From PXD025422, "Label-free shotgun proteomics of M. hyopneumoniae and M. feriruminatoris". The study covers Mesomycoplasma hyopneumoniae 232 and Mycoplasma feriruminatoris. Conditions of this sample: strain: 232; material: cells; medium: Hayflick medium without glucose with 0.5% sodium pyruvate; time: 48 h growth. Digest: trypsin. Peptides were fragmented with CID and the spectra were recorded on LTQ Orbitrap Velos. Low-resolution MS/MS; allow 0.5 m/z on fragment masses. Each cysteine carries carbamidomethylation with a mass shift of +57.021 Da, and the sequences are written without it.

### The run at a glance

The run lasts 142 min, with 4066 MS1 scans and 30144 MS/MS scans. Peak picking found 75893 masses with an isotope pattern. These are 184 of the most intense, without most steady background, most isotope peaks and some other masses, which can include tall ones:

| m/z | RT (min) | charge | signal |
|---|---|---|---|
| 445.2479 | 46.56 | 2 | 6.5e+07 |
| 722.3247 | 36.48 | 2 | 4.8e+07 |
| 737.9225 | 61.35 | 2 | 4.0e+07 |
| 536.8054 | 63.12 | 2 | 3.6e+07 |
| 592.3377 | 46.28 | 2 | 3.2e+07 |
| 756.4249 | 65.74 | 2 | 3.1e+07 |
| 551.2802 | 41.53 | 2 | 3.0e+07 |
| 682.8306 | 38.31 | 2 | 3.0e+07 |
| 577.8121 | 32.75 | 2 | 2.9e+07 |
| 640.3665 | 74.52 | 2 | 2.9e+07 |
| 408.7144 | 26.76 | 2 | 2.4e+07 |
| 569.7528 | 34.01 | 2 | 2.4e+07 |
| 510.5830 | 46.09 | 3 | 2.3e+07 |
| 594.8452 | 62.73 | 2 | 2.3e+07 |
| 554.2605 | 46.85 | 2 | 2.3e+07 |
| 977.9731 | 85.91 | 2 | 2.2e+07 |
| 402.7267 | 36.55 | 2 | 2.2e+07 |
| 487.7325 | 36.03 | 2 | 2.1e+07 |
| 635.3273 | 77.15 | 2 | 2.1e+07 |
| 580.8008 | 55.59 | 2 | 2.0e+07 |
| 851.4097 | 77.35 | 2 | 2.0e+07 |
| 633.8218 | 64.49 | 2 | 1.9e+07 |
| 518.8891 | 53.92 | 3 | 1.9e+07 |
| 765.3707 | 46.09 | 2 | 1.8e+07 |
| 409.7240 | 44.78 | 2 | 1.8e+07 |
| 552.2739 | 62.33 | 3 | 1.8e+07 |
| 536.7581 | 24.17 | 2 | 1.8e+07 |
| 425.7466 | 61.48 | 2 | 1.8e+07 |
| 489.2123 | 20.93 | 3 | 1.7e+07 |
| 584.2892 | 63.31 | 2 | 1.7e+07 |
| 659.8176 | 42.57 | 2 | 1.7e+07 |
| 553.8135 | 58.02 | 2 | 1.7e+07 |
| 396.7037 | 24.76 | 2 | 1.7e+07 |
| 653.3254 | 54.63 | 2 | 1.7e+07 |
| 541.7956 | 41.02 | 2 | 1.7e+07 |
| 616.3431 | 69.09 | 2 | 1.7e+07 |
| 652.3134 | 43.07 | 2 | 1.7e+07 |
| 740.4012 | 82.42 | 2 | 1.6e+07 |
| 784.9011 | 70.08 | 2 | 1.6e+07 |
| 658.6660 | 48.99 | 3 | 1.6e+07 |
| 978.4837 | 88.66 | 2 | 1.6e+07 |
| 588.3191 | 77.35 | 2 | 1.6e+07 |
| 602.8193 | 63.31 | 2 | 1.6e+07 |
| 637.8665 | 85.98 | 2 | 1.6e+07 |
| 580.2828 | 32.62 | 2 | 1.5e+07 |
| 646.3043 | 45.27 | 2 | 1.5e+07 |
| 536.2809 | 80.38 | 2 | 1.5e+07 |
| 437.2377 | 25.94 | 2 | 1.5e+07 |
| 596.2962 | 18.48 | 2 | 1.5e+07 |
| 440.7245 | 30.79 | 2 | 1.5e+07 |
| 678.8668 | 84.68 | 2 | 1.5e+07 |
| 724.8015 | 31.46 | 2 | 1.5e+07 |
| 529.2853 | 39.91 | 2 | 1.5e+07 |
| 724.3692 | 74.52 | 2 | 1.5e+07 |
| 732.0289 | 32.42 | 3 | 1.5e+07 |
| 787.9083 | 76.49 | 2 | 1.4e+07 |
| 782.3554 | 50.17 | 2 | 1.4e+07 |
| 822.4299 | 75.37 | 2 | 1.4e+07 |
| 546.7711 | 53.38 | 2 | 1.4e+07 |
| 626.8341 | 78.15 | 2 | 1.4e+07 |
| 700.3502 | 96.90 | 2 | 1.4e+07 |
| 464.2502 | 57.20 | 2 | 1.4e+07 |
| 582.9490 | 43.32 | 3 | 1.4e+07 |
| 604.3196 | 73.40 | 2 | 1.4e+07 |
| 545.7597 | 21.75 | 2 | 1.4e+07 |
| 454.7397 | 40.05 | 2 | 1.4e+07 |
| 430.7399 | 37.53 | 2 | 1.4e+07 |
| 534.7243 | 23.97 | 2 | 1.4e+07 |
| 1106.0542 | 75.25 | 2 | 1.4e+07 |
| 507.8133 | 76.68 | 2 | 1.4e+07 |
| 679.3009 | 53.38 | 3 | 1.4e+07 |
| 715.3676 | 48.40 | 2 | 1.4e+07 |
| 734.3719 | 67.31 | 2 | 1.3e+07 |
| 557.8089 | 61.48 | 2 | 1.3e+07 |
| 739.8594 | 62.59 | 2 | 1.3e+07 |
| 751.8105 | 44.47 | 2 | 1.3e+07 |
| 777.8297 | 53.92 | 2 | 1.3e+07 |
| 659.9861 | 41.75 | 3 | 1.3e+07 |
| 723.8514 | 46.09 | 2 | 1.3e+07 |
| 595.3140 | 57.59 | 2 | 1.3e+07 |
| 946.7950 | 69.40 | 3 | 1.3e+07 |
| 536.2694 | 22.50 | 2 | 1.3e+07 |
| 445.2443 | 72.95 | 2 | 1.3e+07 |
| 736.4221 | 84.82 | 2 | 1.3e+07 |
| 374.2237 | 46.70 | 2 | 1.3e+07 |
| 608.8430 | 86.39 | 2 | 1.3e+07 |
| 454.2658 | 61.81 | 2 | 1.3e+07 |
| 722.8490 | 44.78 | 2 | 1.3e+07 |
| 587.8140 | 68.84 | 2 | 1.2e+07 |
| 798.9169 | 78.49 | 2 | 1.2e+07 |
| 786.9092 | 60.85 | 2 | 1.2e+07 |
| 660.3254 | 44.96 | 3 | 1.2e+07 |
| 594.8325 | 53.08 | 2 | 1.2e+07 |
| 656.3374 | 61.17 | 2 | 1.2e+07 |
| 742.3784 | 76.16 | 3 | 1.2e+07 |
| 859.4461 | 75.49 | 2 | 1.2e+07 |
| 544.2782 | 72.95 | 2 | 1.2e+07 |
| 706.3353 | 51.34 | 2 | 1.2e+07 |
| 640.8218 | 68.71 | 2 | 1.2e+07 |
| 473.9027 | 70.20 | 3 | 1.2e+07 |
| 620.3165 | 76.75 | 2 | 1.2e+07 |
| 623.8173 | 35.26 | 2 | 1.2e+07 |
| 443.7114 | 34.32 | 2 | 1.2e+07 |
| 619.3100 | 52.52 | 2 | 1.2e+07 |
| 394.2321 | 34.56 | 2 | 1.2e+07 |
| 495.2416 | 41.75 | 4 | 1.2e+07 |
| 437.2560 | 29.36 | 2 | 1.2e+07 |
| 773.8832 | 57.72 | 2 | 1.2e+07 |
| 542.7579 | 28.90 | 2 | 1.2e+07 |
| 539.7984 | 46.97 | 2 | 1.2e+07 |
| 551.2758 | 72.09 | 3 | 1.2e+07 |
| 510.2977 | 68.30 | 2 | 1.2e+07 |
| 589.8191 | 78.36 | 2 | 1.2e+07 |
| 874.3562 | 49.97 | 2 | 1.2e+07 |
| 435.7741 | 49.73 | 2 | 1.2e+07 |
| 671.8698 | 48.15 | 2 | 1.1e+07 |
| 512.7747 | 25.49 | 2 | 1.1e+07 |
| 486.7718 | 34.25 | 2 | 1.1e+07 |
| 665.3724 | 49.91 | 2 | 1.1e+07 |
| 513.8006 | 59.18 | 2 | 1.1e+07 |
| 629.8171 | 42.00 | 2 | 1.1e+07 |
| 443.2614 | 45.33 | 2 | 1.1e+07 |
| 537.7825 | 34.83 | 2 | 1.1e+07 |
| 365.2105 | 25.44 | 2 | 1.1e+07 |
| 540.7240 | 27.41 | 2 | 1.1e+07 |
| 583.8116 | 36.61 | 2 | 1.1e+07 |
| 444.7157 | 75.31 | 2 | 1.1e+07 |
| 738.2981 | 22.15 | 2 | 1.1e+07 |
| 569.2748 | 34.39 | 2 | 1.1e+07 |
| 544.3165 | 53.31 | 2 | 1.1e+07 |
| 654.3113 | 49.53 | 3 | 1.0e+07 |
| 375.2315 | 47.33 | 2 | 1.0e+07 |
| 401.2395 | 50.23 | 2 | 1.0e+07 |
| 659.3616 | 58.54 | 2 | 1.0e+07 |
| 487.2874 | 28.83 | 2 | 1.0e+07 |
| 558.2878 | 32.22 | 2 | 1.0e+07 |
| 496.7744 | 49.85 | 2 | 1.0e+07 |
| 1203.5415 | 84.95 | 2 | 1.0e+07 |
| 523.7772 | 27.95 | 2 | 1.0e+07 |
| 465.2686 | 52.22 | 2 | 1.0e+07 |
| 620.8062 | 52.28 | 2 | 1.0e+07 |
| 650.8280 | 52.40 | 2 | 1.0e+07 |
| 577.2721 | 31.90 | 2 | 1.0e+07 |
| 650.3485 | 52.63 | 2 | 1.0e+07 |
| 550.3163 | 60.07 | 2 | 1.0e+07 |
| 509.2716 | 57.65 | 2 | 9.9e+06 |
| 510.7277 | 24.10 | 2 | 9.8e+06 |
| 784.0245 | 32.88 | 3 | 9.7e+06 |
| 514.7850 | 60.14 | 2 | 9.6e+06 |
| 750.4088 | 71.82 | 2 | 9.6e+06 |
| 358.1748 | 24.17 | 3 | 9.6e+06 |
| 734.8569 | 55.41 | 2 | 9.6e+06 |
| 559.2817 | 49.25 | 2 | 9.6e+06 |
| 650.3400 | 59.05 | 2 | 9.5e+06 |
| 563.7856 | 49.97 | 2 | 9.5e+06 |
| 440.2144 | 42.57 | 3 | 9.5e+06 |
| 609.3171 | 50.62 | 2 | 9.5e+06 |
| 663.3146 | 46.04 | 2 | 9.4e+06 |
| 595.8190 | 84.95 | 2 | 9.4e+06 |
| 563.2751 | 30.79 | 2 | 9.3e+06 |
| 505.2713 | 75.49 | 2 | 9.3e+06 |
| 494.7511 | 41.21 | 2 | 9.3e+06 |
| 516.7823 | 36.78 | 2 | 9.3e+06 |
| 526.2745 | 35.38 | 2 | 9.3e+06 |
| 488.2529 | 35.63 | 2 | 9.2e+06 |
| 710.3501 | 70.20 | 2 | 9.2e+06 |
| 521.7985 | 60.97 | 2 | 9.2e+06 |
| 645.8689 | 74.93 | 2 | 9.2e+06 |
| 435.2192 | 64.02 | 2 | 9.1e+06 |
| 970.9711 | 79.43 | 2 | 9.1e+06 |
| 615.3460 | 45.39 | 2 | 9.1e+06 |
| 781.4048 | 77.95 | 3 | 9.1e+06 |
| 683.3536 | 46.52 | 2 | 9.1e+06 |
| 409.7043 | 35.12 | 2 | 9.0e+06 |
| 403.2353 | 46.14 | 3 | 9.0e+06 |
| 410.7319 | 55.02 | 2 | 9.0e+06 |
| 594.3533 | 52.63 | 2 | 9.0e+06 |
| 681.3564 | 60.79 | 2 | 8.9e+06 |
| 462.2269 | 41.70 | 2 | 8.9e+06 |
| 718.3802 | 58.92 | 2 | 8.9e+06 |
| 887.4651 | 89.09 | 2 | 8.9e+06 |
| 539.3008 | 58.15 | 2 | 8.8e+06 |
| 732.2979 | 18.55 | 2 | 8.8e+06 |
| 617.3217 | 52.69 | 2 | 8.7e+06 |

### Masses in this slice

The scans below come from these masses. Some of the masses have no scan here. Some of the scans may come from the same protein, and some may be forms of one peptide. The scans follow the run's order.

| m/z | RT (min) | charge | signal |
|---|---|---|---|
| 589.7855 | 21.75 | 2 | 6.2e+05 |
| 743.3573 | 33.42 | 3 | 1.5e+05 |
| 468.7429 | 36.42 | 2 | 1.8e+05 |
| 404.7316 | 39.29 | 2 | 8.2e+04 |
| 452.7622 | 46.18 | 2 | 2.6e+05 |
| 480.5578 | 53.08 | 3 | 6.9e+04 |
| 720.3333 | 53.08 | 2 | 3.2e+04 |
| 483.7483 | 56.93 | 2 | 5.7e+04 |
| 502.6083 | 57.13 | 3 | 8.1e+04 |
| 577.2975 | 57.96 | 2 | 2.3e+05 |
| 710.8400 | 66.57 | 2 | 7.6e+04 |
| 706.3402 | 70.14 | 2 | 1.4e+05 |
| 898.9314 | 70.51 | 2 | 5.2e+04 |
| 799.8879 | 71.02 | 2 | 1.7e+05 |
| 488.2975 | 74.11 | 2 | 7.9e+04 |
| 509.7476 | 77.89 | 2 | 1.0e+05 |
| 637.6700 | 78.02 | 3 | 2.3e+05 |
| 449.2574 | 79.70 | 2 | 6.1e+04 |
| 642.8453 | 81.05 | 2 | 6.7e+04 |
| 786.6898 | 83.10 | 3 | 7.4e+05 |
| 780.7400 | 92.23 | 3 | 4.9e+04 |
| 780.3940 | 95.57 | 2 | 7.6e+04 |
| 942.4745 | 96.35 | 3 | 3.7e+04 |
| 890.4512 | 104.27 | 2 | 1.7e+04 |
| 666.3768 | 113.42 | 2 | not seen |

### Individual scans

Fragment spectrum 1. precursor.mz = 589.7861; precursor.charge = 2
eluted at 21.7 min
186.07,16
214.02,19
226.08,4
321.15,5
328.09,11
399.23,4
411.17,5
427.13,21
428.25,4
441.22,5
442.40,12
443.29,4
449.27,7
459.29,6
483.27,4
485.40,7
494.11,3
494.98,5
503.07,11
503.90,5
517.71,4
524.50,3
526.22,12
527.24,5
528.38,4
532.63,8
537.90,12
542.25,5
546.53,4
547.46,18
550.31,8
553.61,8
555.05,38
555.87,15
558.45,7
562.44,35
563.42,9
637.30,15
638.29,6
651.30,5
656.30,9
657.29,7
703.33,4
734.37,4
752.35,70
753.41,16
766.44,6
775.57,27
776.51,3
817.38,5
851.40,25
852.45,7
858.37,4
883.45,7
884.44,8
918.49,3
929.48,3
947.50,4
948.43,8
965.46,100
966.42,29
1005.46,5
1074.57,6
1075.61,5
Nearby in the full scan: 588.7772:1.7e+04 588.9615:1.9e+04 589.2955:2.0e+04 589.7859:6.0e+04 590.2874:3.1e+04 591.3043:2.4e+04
Proposed peptide: NVNVDSTGASSK
Confidence: 99%
Other possibilities: none
From: Uncharacterized protein (mhp565, Q5ZZZ2, Mesomycoplasma hyopneumoniae)
Annotated peaks: a2 186.07, b2 214.02, y3 321.15, b3 328.09, a4 399.23, b4 427.13, b4 isotope 428.25, y5 449.27, y10^2 483.27, y11^2 532.63, b5 542.25, y6 550.31, y7 637.30, y7 isotope 638.29, y8-18 734.37, y8 752.35, y8 isotope 753.41, y9 851.40, y9 isotope 852.45, b9 858.37, y10-18 947.50, y10-17 948.43, y10 965.46, y10 isotope 966.42

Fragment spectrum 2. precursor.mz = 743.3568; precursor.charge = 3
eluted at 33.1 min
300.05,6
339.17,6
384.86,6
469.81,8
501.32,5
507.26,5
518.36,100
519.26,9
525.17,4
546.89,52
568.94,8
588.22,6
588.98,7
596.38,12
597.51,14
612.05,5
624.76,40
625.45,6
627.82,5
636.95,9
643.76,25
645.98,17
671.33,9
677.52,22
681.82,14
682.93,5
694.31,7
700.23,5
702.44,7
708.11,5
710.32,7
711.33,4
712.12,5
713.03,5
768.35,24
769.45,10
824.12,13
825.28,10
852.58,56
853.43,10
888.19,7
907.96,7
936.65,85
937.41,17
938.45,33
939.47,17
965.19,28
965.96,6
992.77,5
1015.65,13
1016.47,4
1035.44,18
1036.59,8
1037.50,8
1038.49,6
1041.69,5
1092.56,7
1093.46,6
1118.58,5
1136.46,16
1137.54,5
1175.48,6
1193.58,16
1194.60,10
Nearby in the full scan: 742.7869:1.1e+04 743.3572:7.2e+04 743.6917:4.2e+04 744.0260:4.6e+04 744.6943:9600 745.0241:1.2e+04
Proposed peptide: no peptide assigned

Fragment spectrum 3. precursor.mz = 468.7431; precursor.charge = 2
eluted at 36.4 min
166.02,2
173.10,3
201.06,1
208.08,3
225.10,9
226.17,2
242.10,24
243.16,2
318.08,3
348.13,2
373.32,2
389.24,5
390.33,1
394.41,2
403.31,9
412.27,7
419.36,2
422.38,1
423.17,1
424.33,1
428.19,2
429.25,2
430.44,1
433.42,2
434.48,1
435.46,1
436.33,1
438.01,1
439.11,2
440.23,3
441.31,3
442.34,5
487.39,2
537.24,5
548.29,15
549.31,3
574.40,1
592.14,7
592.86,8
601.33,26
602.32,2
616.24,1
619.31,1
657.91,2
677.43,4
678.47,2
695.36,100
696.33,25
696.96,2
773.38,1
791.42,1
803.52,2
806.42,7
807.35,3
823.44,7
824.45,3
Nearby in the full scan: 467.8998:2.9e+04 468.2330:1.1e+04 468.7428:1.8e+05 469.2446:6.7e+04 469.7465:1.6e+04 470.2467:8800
Proposed peptide: IQFTEGNK
Confidence: 70%
Other possibilities: none
From: Uncharacterized protein (mhp565, Q5ZZZ2, Mesomycoplasma hyopneumoniae), if the peptide is right
Annotated peaks: b2-17 225.10, b2 242.10, y3 318.08, b3 389.24, b3 isotope 390.33, y7-18^2 403.31, y7^2 412.27, y4-18 429.25, y5 548.29, y5 isotope 549.31, b5-18 601.33, y6-18 677.43, y6-18 isotope 678.47, y6 695.36, y6 isotope 696.33, y7-17 806.42, y7-17 isotope 807.35, y7 823.44, y7 isotope 824.45

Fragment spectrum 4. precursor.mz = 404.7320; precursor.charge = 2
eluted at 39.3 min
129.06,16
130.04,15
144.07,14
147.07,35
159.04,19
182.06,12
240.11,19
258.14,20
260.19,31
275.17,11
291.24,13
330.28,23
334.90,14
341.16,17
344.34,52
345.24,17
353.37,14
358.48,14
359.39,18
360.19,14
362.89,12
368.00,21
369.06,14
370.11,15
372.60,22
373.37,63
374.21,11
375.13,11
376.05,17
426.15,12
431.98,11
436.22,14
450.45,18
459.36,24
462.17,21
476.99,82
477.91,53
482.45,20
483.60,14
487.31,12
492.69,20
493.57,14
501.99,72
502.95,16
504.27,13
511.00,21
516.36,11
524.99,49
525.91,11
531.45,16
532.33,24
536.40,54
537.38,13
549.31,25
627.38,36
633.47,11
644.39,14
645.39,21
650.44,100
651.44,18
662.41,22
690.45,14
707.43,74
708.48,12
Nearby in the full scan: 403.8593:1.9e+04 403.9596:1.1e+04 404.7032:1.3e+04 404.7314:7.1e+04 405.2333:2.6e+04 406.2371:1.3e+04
Proposed peptide: TGNYIIK
Confidence: 99%
Other possibilities: none
From: Uncharacterized protein (mhp565, Q5ZZZ2, Mesomycoplasma hyopneumoniae)
Annotated peaks: y1 147.07, b2 159.04, y2 260.19, y3 373.37, y3 isotope 374.21, b4 436.22, b5-17 532.33, y4 536.40, y4 isotope 537.38, b5 549.31, b6-18 644.39, b6-17 645.39, y5 650.44, y5 isotope 651.44, b6 662.41, y6-17 690.45, y6 707.43, y6 isotope 708.48

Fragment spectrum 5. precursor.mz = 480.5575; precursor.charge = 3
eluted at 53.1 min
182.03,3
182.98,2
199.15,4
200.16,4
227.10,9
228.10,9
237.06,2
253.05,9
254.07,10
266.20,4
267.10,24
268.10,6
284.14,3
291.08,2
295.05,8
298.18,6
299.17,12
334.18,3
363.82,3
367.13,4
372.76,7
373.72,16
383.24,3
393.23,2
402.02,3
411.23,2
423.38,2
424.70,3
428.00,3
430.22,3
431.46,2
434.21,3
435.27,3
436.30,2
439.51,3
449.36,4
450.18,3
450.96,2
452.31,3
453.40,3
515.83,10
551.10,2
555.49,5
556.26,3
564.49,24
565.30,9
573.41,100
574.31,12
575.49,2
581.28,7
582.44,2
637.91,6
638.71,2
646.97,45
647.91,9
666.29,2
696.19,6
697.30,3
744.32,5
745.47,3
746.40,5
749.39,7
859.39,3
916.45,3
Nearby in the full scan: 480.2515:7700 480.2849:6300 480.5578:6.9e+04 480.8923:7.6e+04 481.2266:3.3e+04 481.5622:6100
Proposed peptide: FFDNGDYTPVHK
Confidence: 99%
Other possibilities: none
From: Uncharacterized protein (mhp565, Q5ZZZ2, Mesomycoplasma hyopneumoniae)
Annotated peaks: a2 or y2-17 267.10, y2 284.14, b2 295.05, y6^2 372.76, y3 383.24, y9^2 515.83, y10^2 573.41, y11^2 646.97, b6 696.19, b6 isotope 697.30, y6 744.32, y6 isotope 745.47, y8 916.45

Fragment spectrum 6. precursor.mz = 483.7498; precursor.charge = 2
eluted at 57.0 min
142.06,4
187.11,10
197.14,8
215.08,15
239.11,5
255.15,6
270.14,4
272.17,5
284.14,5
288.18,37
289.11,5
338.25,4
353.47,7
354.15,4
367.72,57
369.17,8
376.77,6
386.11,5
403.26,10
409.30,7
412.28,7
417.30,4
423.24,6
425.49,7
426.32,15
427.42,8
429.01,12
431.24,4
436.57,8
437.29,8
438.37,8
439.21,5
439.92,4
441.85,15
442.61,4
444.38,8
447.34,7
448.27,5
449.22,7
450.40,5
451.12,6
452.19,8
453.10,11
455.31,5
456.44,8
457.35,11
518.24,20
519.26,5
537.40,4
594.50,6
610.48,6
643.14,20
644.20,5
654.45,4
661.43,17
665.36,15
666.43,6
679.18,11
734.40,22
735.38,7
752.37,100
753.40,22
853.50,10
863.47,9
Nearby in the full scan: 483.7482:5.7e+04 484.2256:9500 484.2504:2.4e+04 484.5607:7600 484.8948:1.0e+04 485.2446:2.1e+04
Proposed peptide: LTSFDDIR
Confidence: 95%
Other possibilities: none
From: Uncharacterized protein (mhp565, Q5ZZZ2, Mesomycoplasma hyopneumoniae)
Annotated peaks: a2 187.11, b2-18 197.14, b2 215.08, y2-18 270.14, b3-18 284.14, y2 288.18, y6-18^2 367.72, y6^2 376.77, y3-17 386.11, y3 403.26, b4-18 431.24, b4 449.22, y4 518.24, y4 isotope 519.26, y5 665.36, y5 isotope 666.43, b6 679.18, y6-18 734.40, y6 752.37, y6 isotope 753.40, y7 853.50

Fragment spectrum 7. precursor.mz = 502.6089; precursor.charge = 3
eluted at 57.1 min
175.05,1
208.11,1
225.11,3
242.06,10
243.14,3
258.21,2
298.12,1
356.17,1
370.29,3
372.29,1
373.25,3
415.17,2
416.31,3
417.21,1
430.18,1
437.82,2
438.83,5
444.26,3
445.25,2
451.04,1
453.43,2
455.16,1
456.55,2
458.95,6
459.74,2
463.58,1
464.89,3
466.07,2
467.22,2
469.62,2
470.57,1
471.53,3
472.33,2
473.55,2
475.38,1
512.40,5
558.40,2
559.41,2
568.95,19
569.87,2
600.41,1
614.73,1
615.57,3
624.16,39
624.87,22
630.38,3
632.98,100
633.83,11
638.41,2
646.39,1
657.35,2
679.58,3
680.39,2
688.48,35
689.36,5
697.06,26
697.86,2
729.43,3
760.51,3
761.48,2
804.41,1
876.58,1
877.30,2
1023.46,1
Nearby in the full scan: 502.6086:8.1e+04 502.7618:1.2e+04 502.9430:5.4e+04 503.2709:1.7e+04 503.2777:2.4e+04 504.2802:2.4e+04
Proposed peptide: IQQLFFNNKPEK
Confidence: 99%
Other possibilities: none
From: Uncharacterized protein (mhp565, Q5ZZZ2, Mesomycoplasma hyopneumoniae)
Annotated peaks: b2-17 225.11, b2 or b4^2 242.06, b3 370.29, y3 373.25, y7^2 438.83, y8^2 512.40, y9^2 568.95, y10-18^2 624.16, b5 630.38, y10^2 632.98, y11^2 697.06, y6 729.43, b6-17 760.51

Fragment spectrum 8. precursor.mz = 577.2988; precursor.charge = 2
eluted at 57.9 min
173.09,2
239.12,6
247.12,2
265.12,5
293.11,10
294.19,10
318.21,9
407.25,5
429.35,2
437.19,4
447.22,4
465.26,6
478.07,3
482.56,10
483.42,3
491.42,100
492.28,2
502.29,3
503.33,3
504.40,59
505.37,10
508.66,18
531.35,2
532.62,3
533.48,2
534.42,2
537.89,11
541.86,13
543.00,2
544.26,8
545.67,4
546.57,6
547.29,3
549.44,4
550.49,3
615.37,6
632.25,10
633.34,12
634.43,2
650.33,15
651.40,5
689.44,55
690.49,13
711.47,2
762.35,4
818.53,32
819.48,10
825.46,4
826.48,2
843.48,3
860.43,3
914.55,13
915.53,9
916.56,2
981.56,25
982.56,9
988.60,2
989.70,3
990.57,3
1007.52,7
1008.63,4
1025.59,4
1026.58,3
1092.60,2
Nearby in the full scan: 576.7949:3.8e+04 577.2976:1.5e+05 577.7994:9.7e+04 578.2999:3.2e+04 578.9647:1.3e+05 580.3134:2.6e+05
Proposed peptide: ATYENAPIFK
Confidence: 99%
Other possibilities: none
From: Uncharacterized protein (mhp565, Q5ZZZ2, Mesomycoplasma hyopneumoniae)
Annotated peaks: b2 173.09, y2 294.19, b3-18 318.21, y3 407.25, a4 437.19, b4-18 447.22, b4 465.26, y8^2 491.42, y4 504.40, y4 isotope 505.37, y9^2 541.86, b6-18 632.25, b6-17 633.34, b6-17 isotope 634.43, b6 650.33, b6 isotope 651.40, y6 689.44, y6 isotope 690.49, y7 818.53, y7 isotope 819.48, b8-17 843.48, b8 860.43, y8 981.56, y8 isotope 982.56, b9 1007.52, b9 isotope 1008.63

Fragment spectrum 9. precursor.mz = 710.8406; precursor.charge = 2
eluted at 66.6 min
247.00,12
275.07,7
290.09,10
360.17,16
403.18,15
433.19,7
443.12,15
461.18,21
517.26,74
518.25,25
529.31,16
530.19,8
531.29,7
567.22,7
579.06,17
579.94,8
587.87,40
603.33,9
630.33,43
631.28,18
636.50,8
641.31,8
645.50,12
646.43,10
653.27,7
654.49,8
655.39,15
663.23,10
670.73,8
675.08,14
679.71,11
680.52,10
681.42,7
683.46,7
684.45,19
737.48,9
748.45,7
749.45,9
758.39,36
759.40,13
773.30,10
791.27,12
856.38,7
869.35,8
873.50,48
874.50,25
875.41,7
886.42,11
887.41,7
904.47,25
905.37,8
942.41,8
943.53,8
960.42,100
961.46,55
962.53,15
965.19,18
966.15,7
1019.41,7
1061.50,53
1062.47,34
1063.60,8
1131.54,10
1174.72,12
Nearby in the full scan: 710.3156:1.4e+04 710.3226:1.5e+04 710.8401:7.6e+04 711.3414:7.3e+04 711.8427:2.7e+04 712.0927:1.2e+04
Proposed peptide: MDLTSDQINLDR
Confidence: 99%
Other possibilities: none
From: Uncharacterized protein (mhp565, Q5ZZZ2, Mesomycoplasma hyopneumoniae)
Annotated peaks: b2 247.00, y2 290.09, b3 360.17, y3 403.18, a4 433.19, b4-18 443.12, b4 461.18, y4 517.26, y4 isotope 518.25, y10^2 587.87, y5 630.33, y5 isotope 631.28, y11^2 645.50, b6 663.23, y6 758.39, y6 isotope 759.40, b7-18 773.30, b7 791.27, y7-17 856.38, y7 873.50, y7 isotope 874.50, b8-18 886.42, b8 904.47, b8 isotope 905.37, y8-18 942.41, y8 960.42, y8 isotope 961.46, y9 1061.50, y9 isotope 1062.47, b10 1131.54, y10 1174.72

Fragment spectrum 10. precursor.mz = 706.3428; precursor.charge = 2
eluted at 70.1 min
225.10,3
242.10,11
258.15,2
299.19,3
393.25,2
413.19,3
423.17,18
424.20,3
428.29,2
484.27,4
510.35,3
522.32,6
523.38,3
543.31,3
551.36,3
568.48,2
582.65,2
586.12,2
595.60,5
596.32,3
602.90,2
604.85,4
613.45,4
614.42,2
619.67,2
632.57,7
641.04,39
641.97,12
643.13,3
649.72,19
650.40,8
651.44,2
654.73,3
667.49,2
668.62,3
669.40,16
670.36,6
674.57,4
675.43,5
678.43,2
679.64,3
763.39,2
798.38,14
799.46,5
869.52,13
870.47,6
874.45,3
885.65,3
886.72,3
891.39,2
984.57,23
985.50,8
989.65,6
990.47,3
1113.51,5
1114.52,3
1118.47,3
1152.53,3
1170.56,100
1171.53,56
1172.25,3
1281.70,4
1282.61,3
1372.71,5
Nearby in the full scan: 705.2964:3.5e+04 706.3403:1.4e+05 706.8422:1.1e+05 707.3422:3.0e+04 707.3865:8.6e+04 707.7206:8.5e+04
Proposed peptide: IQGEDAEFVFEK
Confidence: 99%
Other possibilities: none
From: Uncharacterized protein (mhp565, Q5ZZZ2, Mesomycoplasma hyopneumoniae)
Annotated peaks: b2-17 225.10, b2 242.10, y2-18 258.15, b3 299.19, y3 423.17, y3 isotope 424.20, b4 428.29, y4 522.32, b5 543.31, b6-18 596.32, y11-18^2 641.04, y11^2 649.72, y5 669.40, y5 isotope 670.36, y6 798.38, y6 isotope 799.46, y7 869.52, y7 isotope 870.47, y8 984.57, y8 isotope 985.50, b9 989.65, b9 isotope 990.47, y9 1113.51, y9 isotope 1114.52, b10-18 1118.47, y10-18 1152.53, y10 1170.56, y10 isotope 1171.53

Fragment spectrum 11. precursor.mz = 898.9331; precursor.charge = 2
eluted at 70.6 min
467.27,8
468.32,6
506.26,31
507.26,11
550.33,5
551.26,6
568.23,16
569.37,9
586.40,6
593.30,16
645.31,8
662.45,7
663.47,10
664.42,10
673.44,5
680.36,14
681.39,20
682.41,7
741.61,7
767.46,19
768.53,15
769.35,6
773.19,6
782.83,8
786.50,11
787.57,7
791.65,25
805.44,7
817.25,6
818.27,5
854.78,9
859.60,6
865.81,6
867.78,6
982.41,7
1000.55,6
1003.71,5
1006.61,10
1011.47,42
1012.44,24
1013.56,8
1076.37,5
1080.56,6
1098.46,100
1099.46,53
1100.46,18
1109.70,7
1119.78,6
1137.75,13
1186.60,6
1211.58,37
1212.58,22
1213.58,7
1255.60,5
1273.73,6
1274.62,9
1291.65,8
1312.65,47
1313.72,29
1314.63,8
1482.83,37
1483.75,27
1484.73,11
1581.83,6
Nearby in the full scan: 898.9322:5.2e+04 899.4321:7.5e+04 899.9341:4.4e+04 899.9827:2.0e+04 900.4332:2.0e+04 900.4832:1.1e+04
Proposed peptide: NTVGLTISDESSSPFDK
Confidence: 99%
Other possibilities: none
From: Uncharacterized protein (mhp565, Q5ZZZ2, Mesomycoplasma hyopneumoniae)
Annotated peaks: b5-18 467.27, y4 506.26, y4 isotope 507.26, b6-18 568.23, b6 586.40, y5 593.30, y6-18 662.45, y6 680.36, b7-18 681.39, y7 767.46, b8 786.50, y15^2 791.65, y9 1011.47, y9 isotope 1012.44, y10-18 1080.56, y10 1098.46, y10 isotope 1099.46, b12-18 1186.60, y11 1211.58, y11 isotope 1212.58, b13-18 1273.73, b13-17 1274.62, b13 1291.65, y12 1312.65, y12 isotope 1313.72, y14 1482.83, y14 isotope 1483.75, y15 1581.83

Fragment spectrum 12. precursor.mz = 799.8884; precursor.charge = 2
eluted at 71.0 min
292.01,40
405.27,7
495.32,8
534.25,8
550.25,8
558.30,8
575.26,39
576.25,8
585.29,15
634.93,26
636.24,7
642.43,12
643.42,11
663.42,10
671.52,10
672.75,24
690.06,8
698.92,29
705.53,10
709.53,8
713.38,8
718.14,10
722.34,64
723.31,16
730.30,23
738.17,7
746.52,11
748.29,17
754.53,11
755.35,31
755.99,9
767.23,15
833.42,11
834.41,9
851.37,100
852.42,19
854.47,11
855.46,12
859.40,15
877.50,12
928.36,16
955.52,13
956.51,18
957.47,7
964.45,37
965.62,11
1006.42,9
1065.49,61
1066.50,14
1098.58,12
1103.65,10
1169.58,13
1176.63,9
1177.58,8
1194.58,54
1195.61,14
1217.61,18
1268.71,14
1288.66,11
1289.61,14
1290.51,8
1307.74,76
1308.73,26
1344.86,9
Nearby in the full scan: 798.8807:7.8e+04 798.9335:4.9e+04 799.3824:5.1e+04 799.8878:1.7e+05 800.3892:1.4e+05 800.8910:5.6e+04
Proposed peptide: YQIETIEFGNEQK
Confidence: 99%
Other possibilities: none
From: Uncharacterized protein (mhp565, Q5ZZZ2, Mesomycoplasma hyopneumoniae)
Annotated peaks: b2 292.01, b3 405.27, b4 534.25, y5-17 558.30, y5 575.26, y5 isotope 576.25, y6 722.34, y6 isotope 723.31, b6-18 730.30, b6 748.29, y7 851.37, y7 isotope 852.42, b7-18 859.40, b7 877.50, y8 964.45, y8 isotope 965.62, b8-18 1006.42, y9 1065.49, y9 isotope 1066.50, y10 1194.58, y11-18 1289.61, y11-18 isotope 1290.51, y11 1307.74, y11 isotope 1308.73

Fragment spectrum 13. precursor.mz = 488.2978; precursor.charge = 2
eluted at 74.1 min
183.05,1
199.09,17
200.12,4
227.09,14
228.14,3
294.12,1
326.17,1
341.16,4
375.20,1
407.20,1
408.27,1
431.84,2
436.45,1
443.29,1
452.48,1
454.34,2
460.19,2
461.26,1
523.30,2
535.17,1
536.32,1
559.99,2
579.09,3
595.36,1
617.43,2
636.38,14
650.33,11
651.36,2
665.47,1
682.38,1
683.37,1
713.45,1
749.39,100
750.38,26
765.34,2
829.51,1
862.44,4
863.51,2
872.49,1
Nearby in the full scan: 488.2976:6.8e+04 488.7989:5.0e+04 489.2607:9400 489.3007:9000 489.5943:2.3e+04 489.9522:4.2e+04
Proposed peptide: IIVNEIFK
Confidence: 99%
Other possibilities: none
From: Uncharacterized protein (mhp565, Q5ZZZ2, Mesomycoplasma hyopneumoniae)
Annotated peaks: a2 199.09, b2 227.09, y5 650.33, y5 isotope 651.36, y6 749.39, y6 isotope 750.38, y7 862.44, y7 isotope 863.51

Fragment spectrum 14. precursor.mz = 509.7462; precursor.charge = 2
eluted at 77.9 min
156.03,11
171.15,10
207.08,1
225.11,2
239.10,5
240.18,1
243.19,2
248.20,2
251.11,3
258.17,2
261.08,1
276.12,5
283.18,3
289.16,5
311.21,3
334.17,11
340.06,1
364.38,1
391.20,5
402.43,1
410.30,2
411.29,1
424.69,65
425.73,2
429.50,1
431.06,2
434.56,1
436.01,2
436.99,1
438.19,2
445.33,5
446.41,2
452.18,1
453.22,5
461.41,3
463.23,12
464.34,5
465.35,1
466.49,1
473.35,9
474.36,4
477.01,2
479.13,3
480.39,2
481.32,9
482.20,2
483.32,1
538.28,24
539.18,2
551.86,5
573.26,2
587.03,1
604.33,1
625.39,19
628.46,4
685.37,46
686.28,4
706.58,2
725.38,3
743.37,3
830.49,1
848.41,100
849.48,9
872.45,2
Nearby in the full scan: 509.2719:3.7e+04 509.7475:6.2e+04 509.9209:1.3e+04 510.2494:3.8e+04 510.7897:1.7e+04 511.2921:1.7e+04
Proposed peptide: GIYFFDEK
Confidence: 99%
Other possibilities: none
From: Uncharacterized protein (mhp565, Q5ZZZ2, Mesomycoplasma hyopneumoniae)
Annotated peaks: b2 171.15, y2-18 258.17, y2 276.12, b3 334.17, y3 391.20, y6^2 424.69, b4-18 463.23, b4-18 isotope 464.34, b4 or y7^2 481.32, y4 538.28, y4 isotope 539.18, b5 628.46, y5 685.37, y5 isotope 686.28, b6-18 725.38, b6 743.37, y6 848.41, y6 isotope 849.48

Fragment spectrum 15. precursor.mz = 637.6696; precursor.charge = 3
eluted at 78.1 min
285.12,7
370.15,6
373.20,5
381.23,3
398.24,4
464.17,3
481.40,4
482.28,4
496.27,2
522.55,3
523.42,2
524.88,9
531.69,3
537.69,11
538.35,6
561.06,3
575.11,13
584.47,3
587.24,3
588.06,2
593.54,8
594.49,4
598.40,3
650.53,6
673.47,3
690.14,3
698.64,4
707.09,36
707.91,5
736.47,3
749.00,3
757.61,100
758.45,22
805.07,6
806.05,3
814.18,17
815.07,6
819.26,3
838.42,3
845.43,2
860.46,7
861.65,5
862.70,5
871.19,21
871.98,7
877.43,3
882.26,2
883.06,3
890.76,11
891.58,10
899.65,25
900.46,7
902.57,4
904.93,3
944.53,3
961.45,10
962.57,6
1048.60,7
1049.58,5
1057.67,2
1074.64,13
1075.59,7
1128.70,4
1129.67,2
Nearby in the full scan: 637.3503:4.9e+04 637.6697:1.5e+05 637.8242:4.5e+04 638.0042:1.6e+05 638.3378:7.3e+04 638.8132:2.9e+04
Proposed peptide: LGNLTINHPLNLDDSFK
Confidence: 99%
Other possibilities: none
From: Uncharacterized protein (mhp565, Q5ZZZ2, Mesomycoplasma hyopneumoniae)
Annotated peaks: b3 285.12, b4 398.24, y4 496.27, y9^2 524.88, b10^2 537.69, y15-18^3 575.11, y10^2 593.54, y12^2 707.09, y13^2 757.61, y14^2 814.18, y7 838.42, y15^2 871.19, b16^2 883.06, y16-18^2 or y16-17^2 890.76, y16^2 899.65, y9 1048.60, y9 isotope 1049.58

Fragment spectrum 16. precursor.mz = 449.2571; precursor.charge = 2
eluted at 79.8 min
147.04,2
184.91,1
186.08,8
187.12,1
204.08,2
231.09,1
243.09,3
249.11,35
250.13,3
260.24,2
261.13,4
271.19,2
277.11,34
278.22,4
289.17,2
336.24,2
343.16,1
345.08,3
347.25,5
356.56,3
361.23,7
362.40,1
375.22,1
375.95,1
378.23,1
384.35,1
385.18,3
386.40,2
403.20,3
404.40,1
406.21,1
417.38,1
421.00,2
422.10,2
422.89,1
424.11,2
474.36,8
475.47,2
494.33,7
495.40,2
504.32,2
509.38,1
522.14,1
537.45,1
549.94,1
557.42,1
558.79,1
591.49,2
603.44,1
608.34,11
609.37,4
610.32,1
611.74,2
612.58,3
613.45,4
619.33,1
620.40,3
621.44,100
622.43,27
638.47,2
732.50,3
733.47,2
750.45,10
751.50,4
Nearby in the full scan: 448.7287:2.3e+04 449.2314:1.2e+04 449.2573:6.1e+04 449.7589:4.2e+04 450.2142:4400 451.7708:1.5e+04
Proposed peptide: FEFITIK
Confidence: 99%
Other possibilities: none
From: Uncharacterized protein (mhp565, Q5ZZZ2, Mesomycoplasma hyopneumoniae)
Annotated peaks: y1 147.04, a2 249.11, y2 260.24, b2 277.11, y3 361.23, y3 isotope 362.40, y4 474.36, y4 isotope 475.47, b5-18 620.40, y5 621.44, y5 isotope 622.43, y6-18 732.50, y6 750.45

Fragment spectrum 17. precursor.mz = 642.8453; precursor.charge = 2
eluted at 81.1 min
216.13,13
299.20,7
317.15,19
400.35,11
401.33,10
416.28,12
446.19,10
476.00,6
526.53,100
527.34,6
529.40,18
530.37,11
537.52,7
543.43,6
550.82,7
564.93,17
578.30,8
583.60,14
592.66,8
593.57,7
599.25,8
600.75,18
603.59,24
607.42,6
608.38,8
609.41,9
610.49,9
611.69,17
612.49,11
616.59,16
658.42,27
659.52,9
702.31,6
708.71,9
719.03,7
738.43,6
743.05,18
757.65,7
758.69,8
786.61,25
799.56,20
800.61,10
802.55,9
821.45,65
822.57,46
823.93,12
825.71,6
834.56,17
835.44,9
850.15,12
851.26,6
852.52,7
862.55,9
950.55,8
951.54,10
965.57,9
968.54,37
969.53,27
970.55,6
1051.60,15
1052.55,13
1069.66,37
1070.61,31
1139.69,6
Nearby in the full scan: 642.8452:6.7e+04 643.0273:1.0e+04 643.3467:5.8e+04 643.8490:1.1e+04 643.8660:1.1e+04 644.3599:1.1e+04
Proposed peptide: TNTFYELVAVK
Confidence: 99%
Other possibilities: none
From: Uncharacterized protein (mhp565, Q5ZZZ2, Mesomycoplasma hyopneumoniae)
Annotated peaks: b2 216.13, b3 or y3 317.15, y4 416.28, b4-18 446.19, y9-18^2 526.53, y5 529.40, a5 599.25, y6 658.42, y6 isotope 659.52, b6-18 738.43, y7 821.45, b7-17 852.52, y8-17 or b8-17 951.54, y8 968.54, y8 isotope 969.53, y9-18 1051.60, y9 1069.66, y9 isotope 1070.61

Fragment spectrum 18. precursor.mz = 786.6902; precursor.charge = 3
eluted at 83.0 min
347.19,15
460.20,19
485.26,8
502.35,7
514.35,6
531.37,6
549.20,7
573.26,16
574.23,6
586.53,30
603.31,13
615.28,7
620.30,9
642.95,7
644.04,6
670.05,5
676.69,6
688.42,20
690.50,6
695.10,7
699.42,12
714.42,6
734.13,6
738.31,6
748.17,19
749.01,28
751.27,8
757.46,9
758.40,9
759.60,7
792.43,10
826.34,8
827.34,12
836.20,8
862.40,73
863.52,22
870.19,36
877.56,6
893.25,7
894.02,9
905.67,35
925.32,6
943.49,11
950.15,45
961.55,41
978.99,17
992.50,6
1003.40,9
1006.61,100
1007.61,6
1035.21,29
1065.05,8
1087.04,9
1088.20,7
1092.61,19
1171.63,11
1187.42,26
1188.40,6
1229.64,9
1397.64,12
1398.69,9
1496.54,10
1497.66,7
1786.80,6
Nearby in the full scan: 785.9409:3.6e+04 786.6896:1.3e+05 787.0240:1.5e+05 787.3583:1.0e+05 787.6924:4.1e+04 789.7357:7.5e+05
Proposed peptide: none found

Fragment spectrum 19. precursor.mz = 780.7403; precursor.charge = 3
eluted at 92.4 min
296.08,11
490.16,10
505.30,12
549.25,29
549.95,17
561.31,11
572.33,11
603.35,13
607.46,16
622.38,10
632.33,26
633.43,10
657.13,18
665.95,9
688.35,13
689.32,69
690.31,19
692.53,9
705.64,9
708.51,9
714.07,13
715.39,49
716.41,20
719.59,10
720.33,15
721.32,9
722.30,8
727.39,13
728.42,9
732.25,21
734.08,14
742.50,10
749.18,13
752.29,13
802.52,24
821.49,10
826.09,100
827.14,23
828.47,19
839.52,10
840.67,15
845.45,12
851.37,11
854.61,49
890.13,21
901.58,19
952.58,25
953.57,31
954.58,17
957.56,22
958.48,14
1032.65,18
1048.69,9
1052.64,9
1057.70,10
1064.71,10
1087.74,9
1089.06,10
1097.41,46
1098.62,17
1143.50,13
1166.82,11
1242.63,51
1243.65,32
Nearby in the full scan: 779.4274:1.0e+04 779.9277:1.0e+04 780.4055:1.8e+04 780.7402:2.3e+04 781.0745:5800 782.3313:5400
Proposed peptide: unknown

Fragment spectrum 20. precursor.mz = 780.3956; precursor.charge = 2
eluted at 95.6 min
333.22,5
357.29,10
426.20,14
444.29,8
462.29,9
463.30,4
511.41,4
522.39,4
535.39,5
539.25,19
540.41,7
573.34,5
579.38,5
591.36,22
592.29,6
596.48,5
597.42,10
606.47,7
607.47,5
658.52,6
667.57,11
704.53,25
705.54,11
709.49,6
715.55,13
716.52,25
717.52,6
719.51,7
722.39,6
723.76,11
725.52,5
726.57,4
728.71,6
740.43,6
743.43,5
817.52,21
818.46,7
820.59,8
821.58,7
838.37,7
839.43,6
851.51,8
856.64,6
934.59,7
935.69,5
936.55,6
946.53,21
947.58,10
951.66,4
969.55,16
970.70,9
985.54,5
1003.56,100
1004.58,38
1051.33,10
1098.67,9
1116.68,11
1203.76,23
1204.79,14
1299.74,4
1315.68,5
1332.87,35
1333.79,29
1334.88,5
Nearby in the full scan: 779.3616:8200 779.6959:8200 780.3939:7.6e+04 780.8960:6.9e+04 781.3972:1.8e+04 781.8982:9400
Proposed peptide: NIESIGEILEEADK
Confidence: 99%
Other possibilities: none
From: Uncharacterized protein (mhp565, Q5ZZZ2, Mesomycoplasma hyopneumoniae)
Annotated peaks: y3 333.22, b3 357.29, b4-18 426.20, b4 444.29, y4 462.29, b5-18 539.25, y5-18 573.34, y5 591.36, y5 isotope 592.29, b6-18 596.48, b6-17 597.42, y6 704.53, y6 isotope 705.54, y13^2 723.76, b7-18 725.52, b7 743.43, y7 817.52, y7 isotope 818.46, b8 856.64, y8 946.53, y8 isotope 947.58, b9-18 951.66, b9 969.55, b9 isotope 970.70, y9-18 985.54, y9 1003.56, y9 isotope 1004.58, b10 1098.67, y10 1116.68, y11 1203.76, y11 isotope 1204.79, y12-17 1315.68, y12 1332.87, y12 isotope 1333.79

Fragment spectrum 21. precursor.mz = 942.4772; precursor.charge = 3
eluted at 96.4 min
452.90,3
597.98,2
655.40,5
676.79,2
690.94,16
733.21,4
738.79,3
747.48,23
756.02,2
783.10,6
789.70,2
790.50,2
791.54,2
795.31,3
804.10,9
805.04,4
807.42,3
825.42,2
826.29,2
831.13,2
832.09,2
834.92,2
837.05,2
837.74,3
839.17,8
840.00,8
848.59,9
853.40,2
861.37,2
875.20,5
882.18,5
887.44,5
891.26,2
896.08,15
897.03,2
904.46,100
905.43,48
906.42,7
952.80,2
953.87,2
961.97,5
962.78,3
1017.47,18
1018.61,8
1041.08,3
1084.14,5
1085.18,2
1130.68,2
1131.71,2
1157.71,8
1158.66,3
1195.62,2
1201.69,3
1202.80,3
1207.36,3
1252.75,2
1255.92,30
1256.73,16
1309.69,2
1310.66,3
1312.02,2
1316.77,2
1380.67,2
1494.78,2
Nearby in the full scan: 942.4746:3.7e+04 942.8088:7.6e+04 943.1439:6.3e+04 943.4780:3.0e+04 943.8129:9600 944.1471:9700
Proposed peptide: DSIPVFSSQHPNSIDAIIPFNDNLGK
Confidence: 99%
Other possibilities: none
From: Uncharacterized protein (mhp565, Q5ZZZ2, Mesomycoplasma hyopneumoniae)
Annotated peaks: y8^2 452.90, b12^2 655.40, b15-18^2 804.10, y7 807.42, b16^2 848.59, y8-17 887.44, b17-18^2 896.08, y8 904.46, y8 isotope 905.43, y9 1017.47, y9 isotope 1018.61, y10 1130.68, y10 isotope 1131.71, y21^2 1157.71, b11 1195.62, y11 1201.69, y11 isotope 1202.80, y22^2 1207.36, y23^2 1255.92, b12 1309.69

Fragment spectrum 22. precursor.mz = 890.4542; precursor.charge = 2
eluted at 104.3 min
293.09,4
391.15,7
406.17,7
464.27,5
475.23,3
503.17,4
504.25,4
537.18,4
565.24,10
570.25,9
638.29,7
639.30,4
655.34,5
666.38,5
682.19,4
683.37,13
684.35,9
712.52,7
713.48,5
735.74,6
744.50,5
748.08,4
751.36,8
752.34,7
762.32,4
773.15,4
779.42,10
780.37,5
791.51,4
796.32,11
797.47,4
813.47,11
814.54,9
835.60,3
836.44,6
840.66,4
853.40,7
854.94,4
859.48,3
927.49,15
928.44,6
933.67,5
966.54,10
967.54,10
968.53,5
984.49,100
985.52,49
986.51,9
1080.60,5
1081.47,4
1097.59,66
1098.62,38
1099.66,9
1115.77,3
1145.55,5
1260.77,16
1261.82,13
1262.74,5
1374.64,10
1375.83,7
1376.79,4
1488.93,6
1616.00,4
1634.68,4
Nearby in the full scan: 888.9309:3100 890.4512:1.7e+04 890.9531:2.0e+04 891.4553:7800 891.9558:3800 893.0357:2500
Proposed peptide: YELNYLGNTFTGFLK
Confidence: 99%
Other possibilities: none
From: Uncharacterized protein (mhp565, Q5ZZZ2, Mesomycoplasma hyopneumoniae)
Annotated peaks: b2 293.09, b3 406.17, y4 464.27, b4-17 503.17, y5 565.24, a5 655.34, b5-17 666.38, b5 683.37, y6 712.52, y13^2 744.50, b6-17 779.42, b6-17 isotope 780.37, b6 796.32, b6 isotope 797.47, y7 813.47, b7-17 836.44, b7 853.40, y8 927.49, y8 isotope 928.44, y9-18 966.54, b8 or y9-17 967.54, y9 984.49, y9 isotope 985.52, y10-17 1080.60, y10-17 isotope 1081.47, y10 1097.59, y10 isotope 1098.62, y11 1260.77, y11 isotope 1261.82, y12 1374.64, y12 isotope 1375.83

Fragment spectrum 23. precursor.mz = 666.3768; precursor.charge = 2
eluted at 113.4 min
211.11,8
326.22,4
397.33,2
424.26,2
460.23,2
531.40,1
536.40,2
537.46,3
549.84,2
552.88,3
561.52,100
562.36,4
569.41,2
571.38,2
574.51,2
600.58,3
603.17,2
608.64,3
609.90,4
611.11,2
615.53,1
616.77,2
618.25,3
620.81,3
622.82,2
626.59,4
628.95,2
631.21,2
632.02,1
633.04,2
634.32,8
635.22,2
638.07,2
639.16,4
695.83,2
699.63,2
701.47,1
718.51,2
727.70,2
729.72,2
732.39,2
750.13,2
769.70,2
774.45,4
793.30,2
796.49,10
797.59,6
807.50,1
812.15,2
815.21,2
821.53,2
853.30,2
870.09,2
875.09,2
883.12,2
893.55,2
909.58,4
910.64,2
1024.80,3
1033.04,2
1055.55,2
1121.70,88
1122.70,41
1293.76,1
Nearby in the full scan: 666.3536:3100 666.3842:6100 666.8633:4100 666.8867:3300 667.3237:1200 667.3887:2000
Proposed peptide: unassigned

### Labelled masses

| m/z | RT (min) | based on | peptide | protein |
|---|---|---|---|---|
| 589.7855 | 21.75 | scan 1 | NVNVDSTGASSK | mhp565 |
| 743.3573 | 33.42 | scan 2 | no label | - |
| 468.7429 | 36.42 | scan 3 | IQFTEGNK (uncertain) | mhp565, if the peptide is right |
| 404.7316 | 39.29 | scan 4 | TGNYIIK | mhp565 |
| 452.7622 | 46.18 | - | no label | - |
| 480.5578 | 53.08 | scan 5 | FFDNGDYTPVHK | mhp565 |
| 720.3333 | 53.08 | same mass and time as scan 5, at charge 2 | FFDNGDYTPVHK | mhp565 |
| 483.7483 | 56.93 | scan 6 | LTSFDDIR | mhp565 |
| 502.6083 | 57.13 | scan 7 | IQQLFFNNKPEK | mhp565 |
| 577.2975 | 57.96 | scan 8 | ATYENAPIFK | mhp565 |
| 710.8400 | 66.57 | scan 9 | MDLTSDQINLDR | mhp565 |
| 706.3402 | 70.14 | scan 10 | IQGEDAEFVFEK | mhp565 |
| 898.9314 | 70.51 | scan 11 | NTVGLTISDESSSPFDK | mhp565 |
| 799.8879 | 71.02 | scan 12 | YQIETIEFGNEQK | mhp565 |
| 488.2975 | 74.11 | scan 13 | IIVNEIFK | mhp565 |
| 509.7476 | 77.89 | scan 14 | GIYFFDEK | mhp565 |
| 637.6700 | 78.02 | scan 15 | LGNLTINHPLNLDDSFK | mhp565 |
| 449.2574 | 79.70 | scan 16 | FEFITIK | mhp565 |
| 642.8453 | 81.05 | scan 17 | TNTFYELVAVK | mhp565 |
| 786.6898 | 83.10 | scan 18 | no label | - |
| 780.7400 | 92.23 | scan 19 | no label | - |
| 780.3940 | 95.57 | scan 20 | NIESIGEILEEADK | mhp565 |
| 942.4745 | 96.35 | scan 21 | DSIPVFSSQHPNSIDAIIPFNDNLGK | mhp565 |
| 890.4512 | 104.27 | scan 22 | YELNYLGNTFTGFLK | mhp565 |
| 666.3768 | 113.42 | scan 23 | no label | - |

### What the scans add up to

- Scans 1, 4, 5, 6, 7, 8, 9, 10, 11, 12, 13, 14, 15, 16, 17, 20, 21 and 22: 18 peptides of Uncharacterized protein (mhp565, Q5ZZZ2, Mesomycoplasma hyopneumoniae). These scans cover residues 70-86, 100-109, 147-158, 174-181, 383-396, 466-477, 595-606, 718-729, 754-777, 833-843, 860-893, 951-963, 1069-1075, 1099-1106, 1164-1178 and 1261-1272 of its 1356 residues. Scan 3 may belong here too.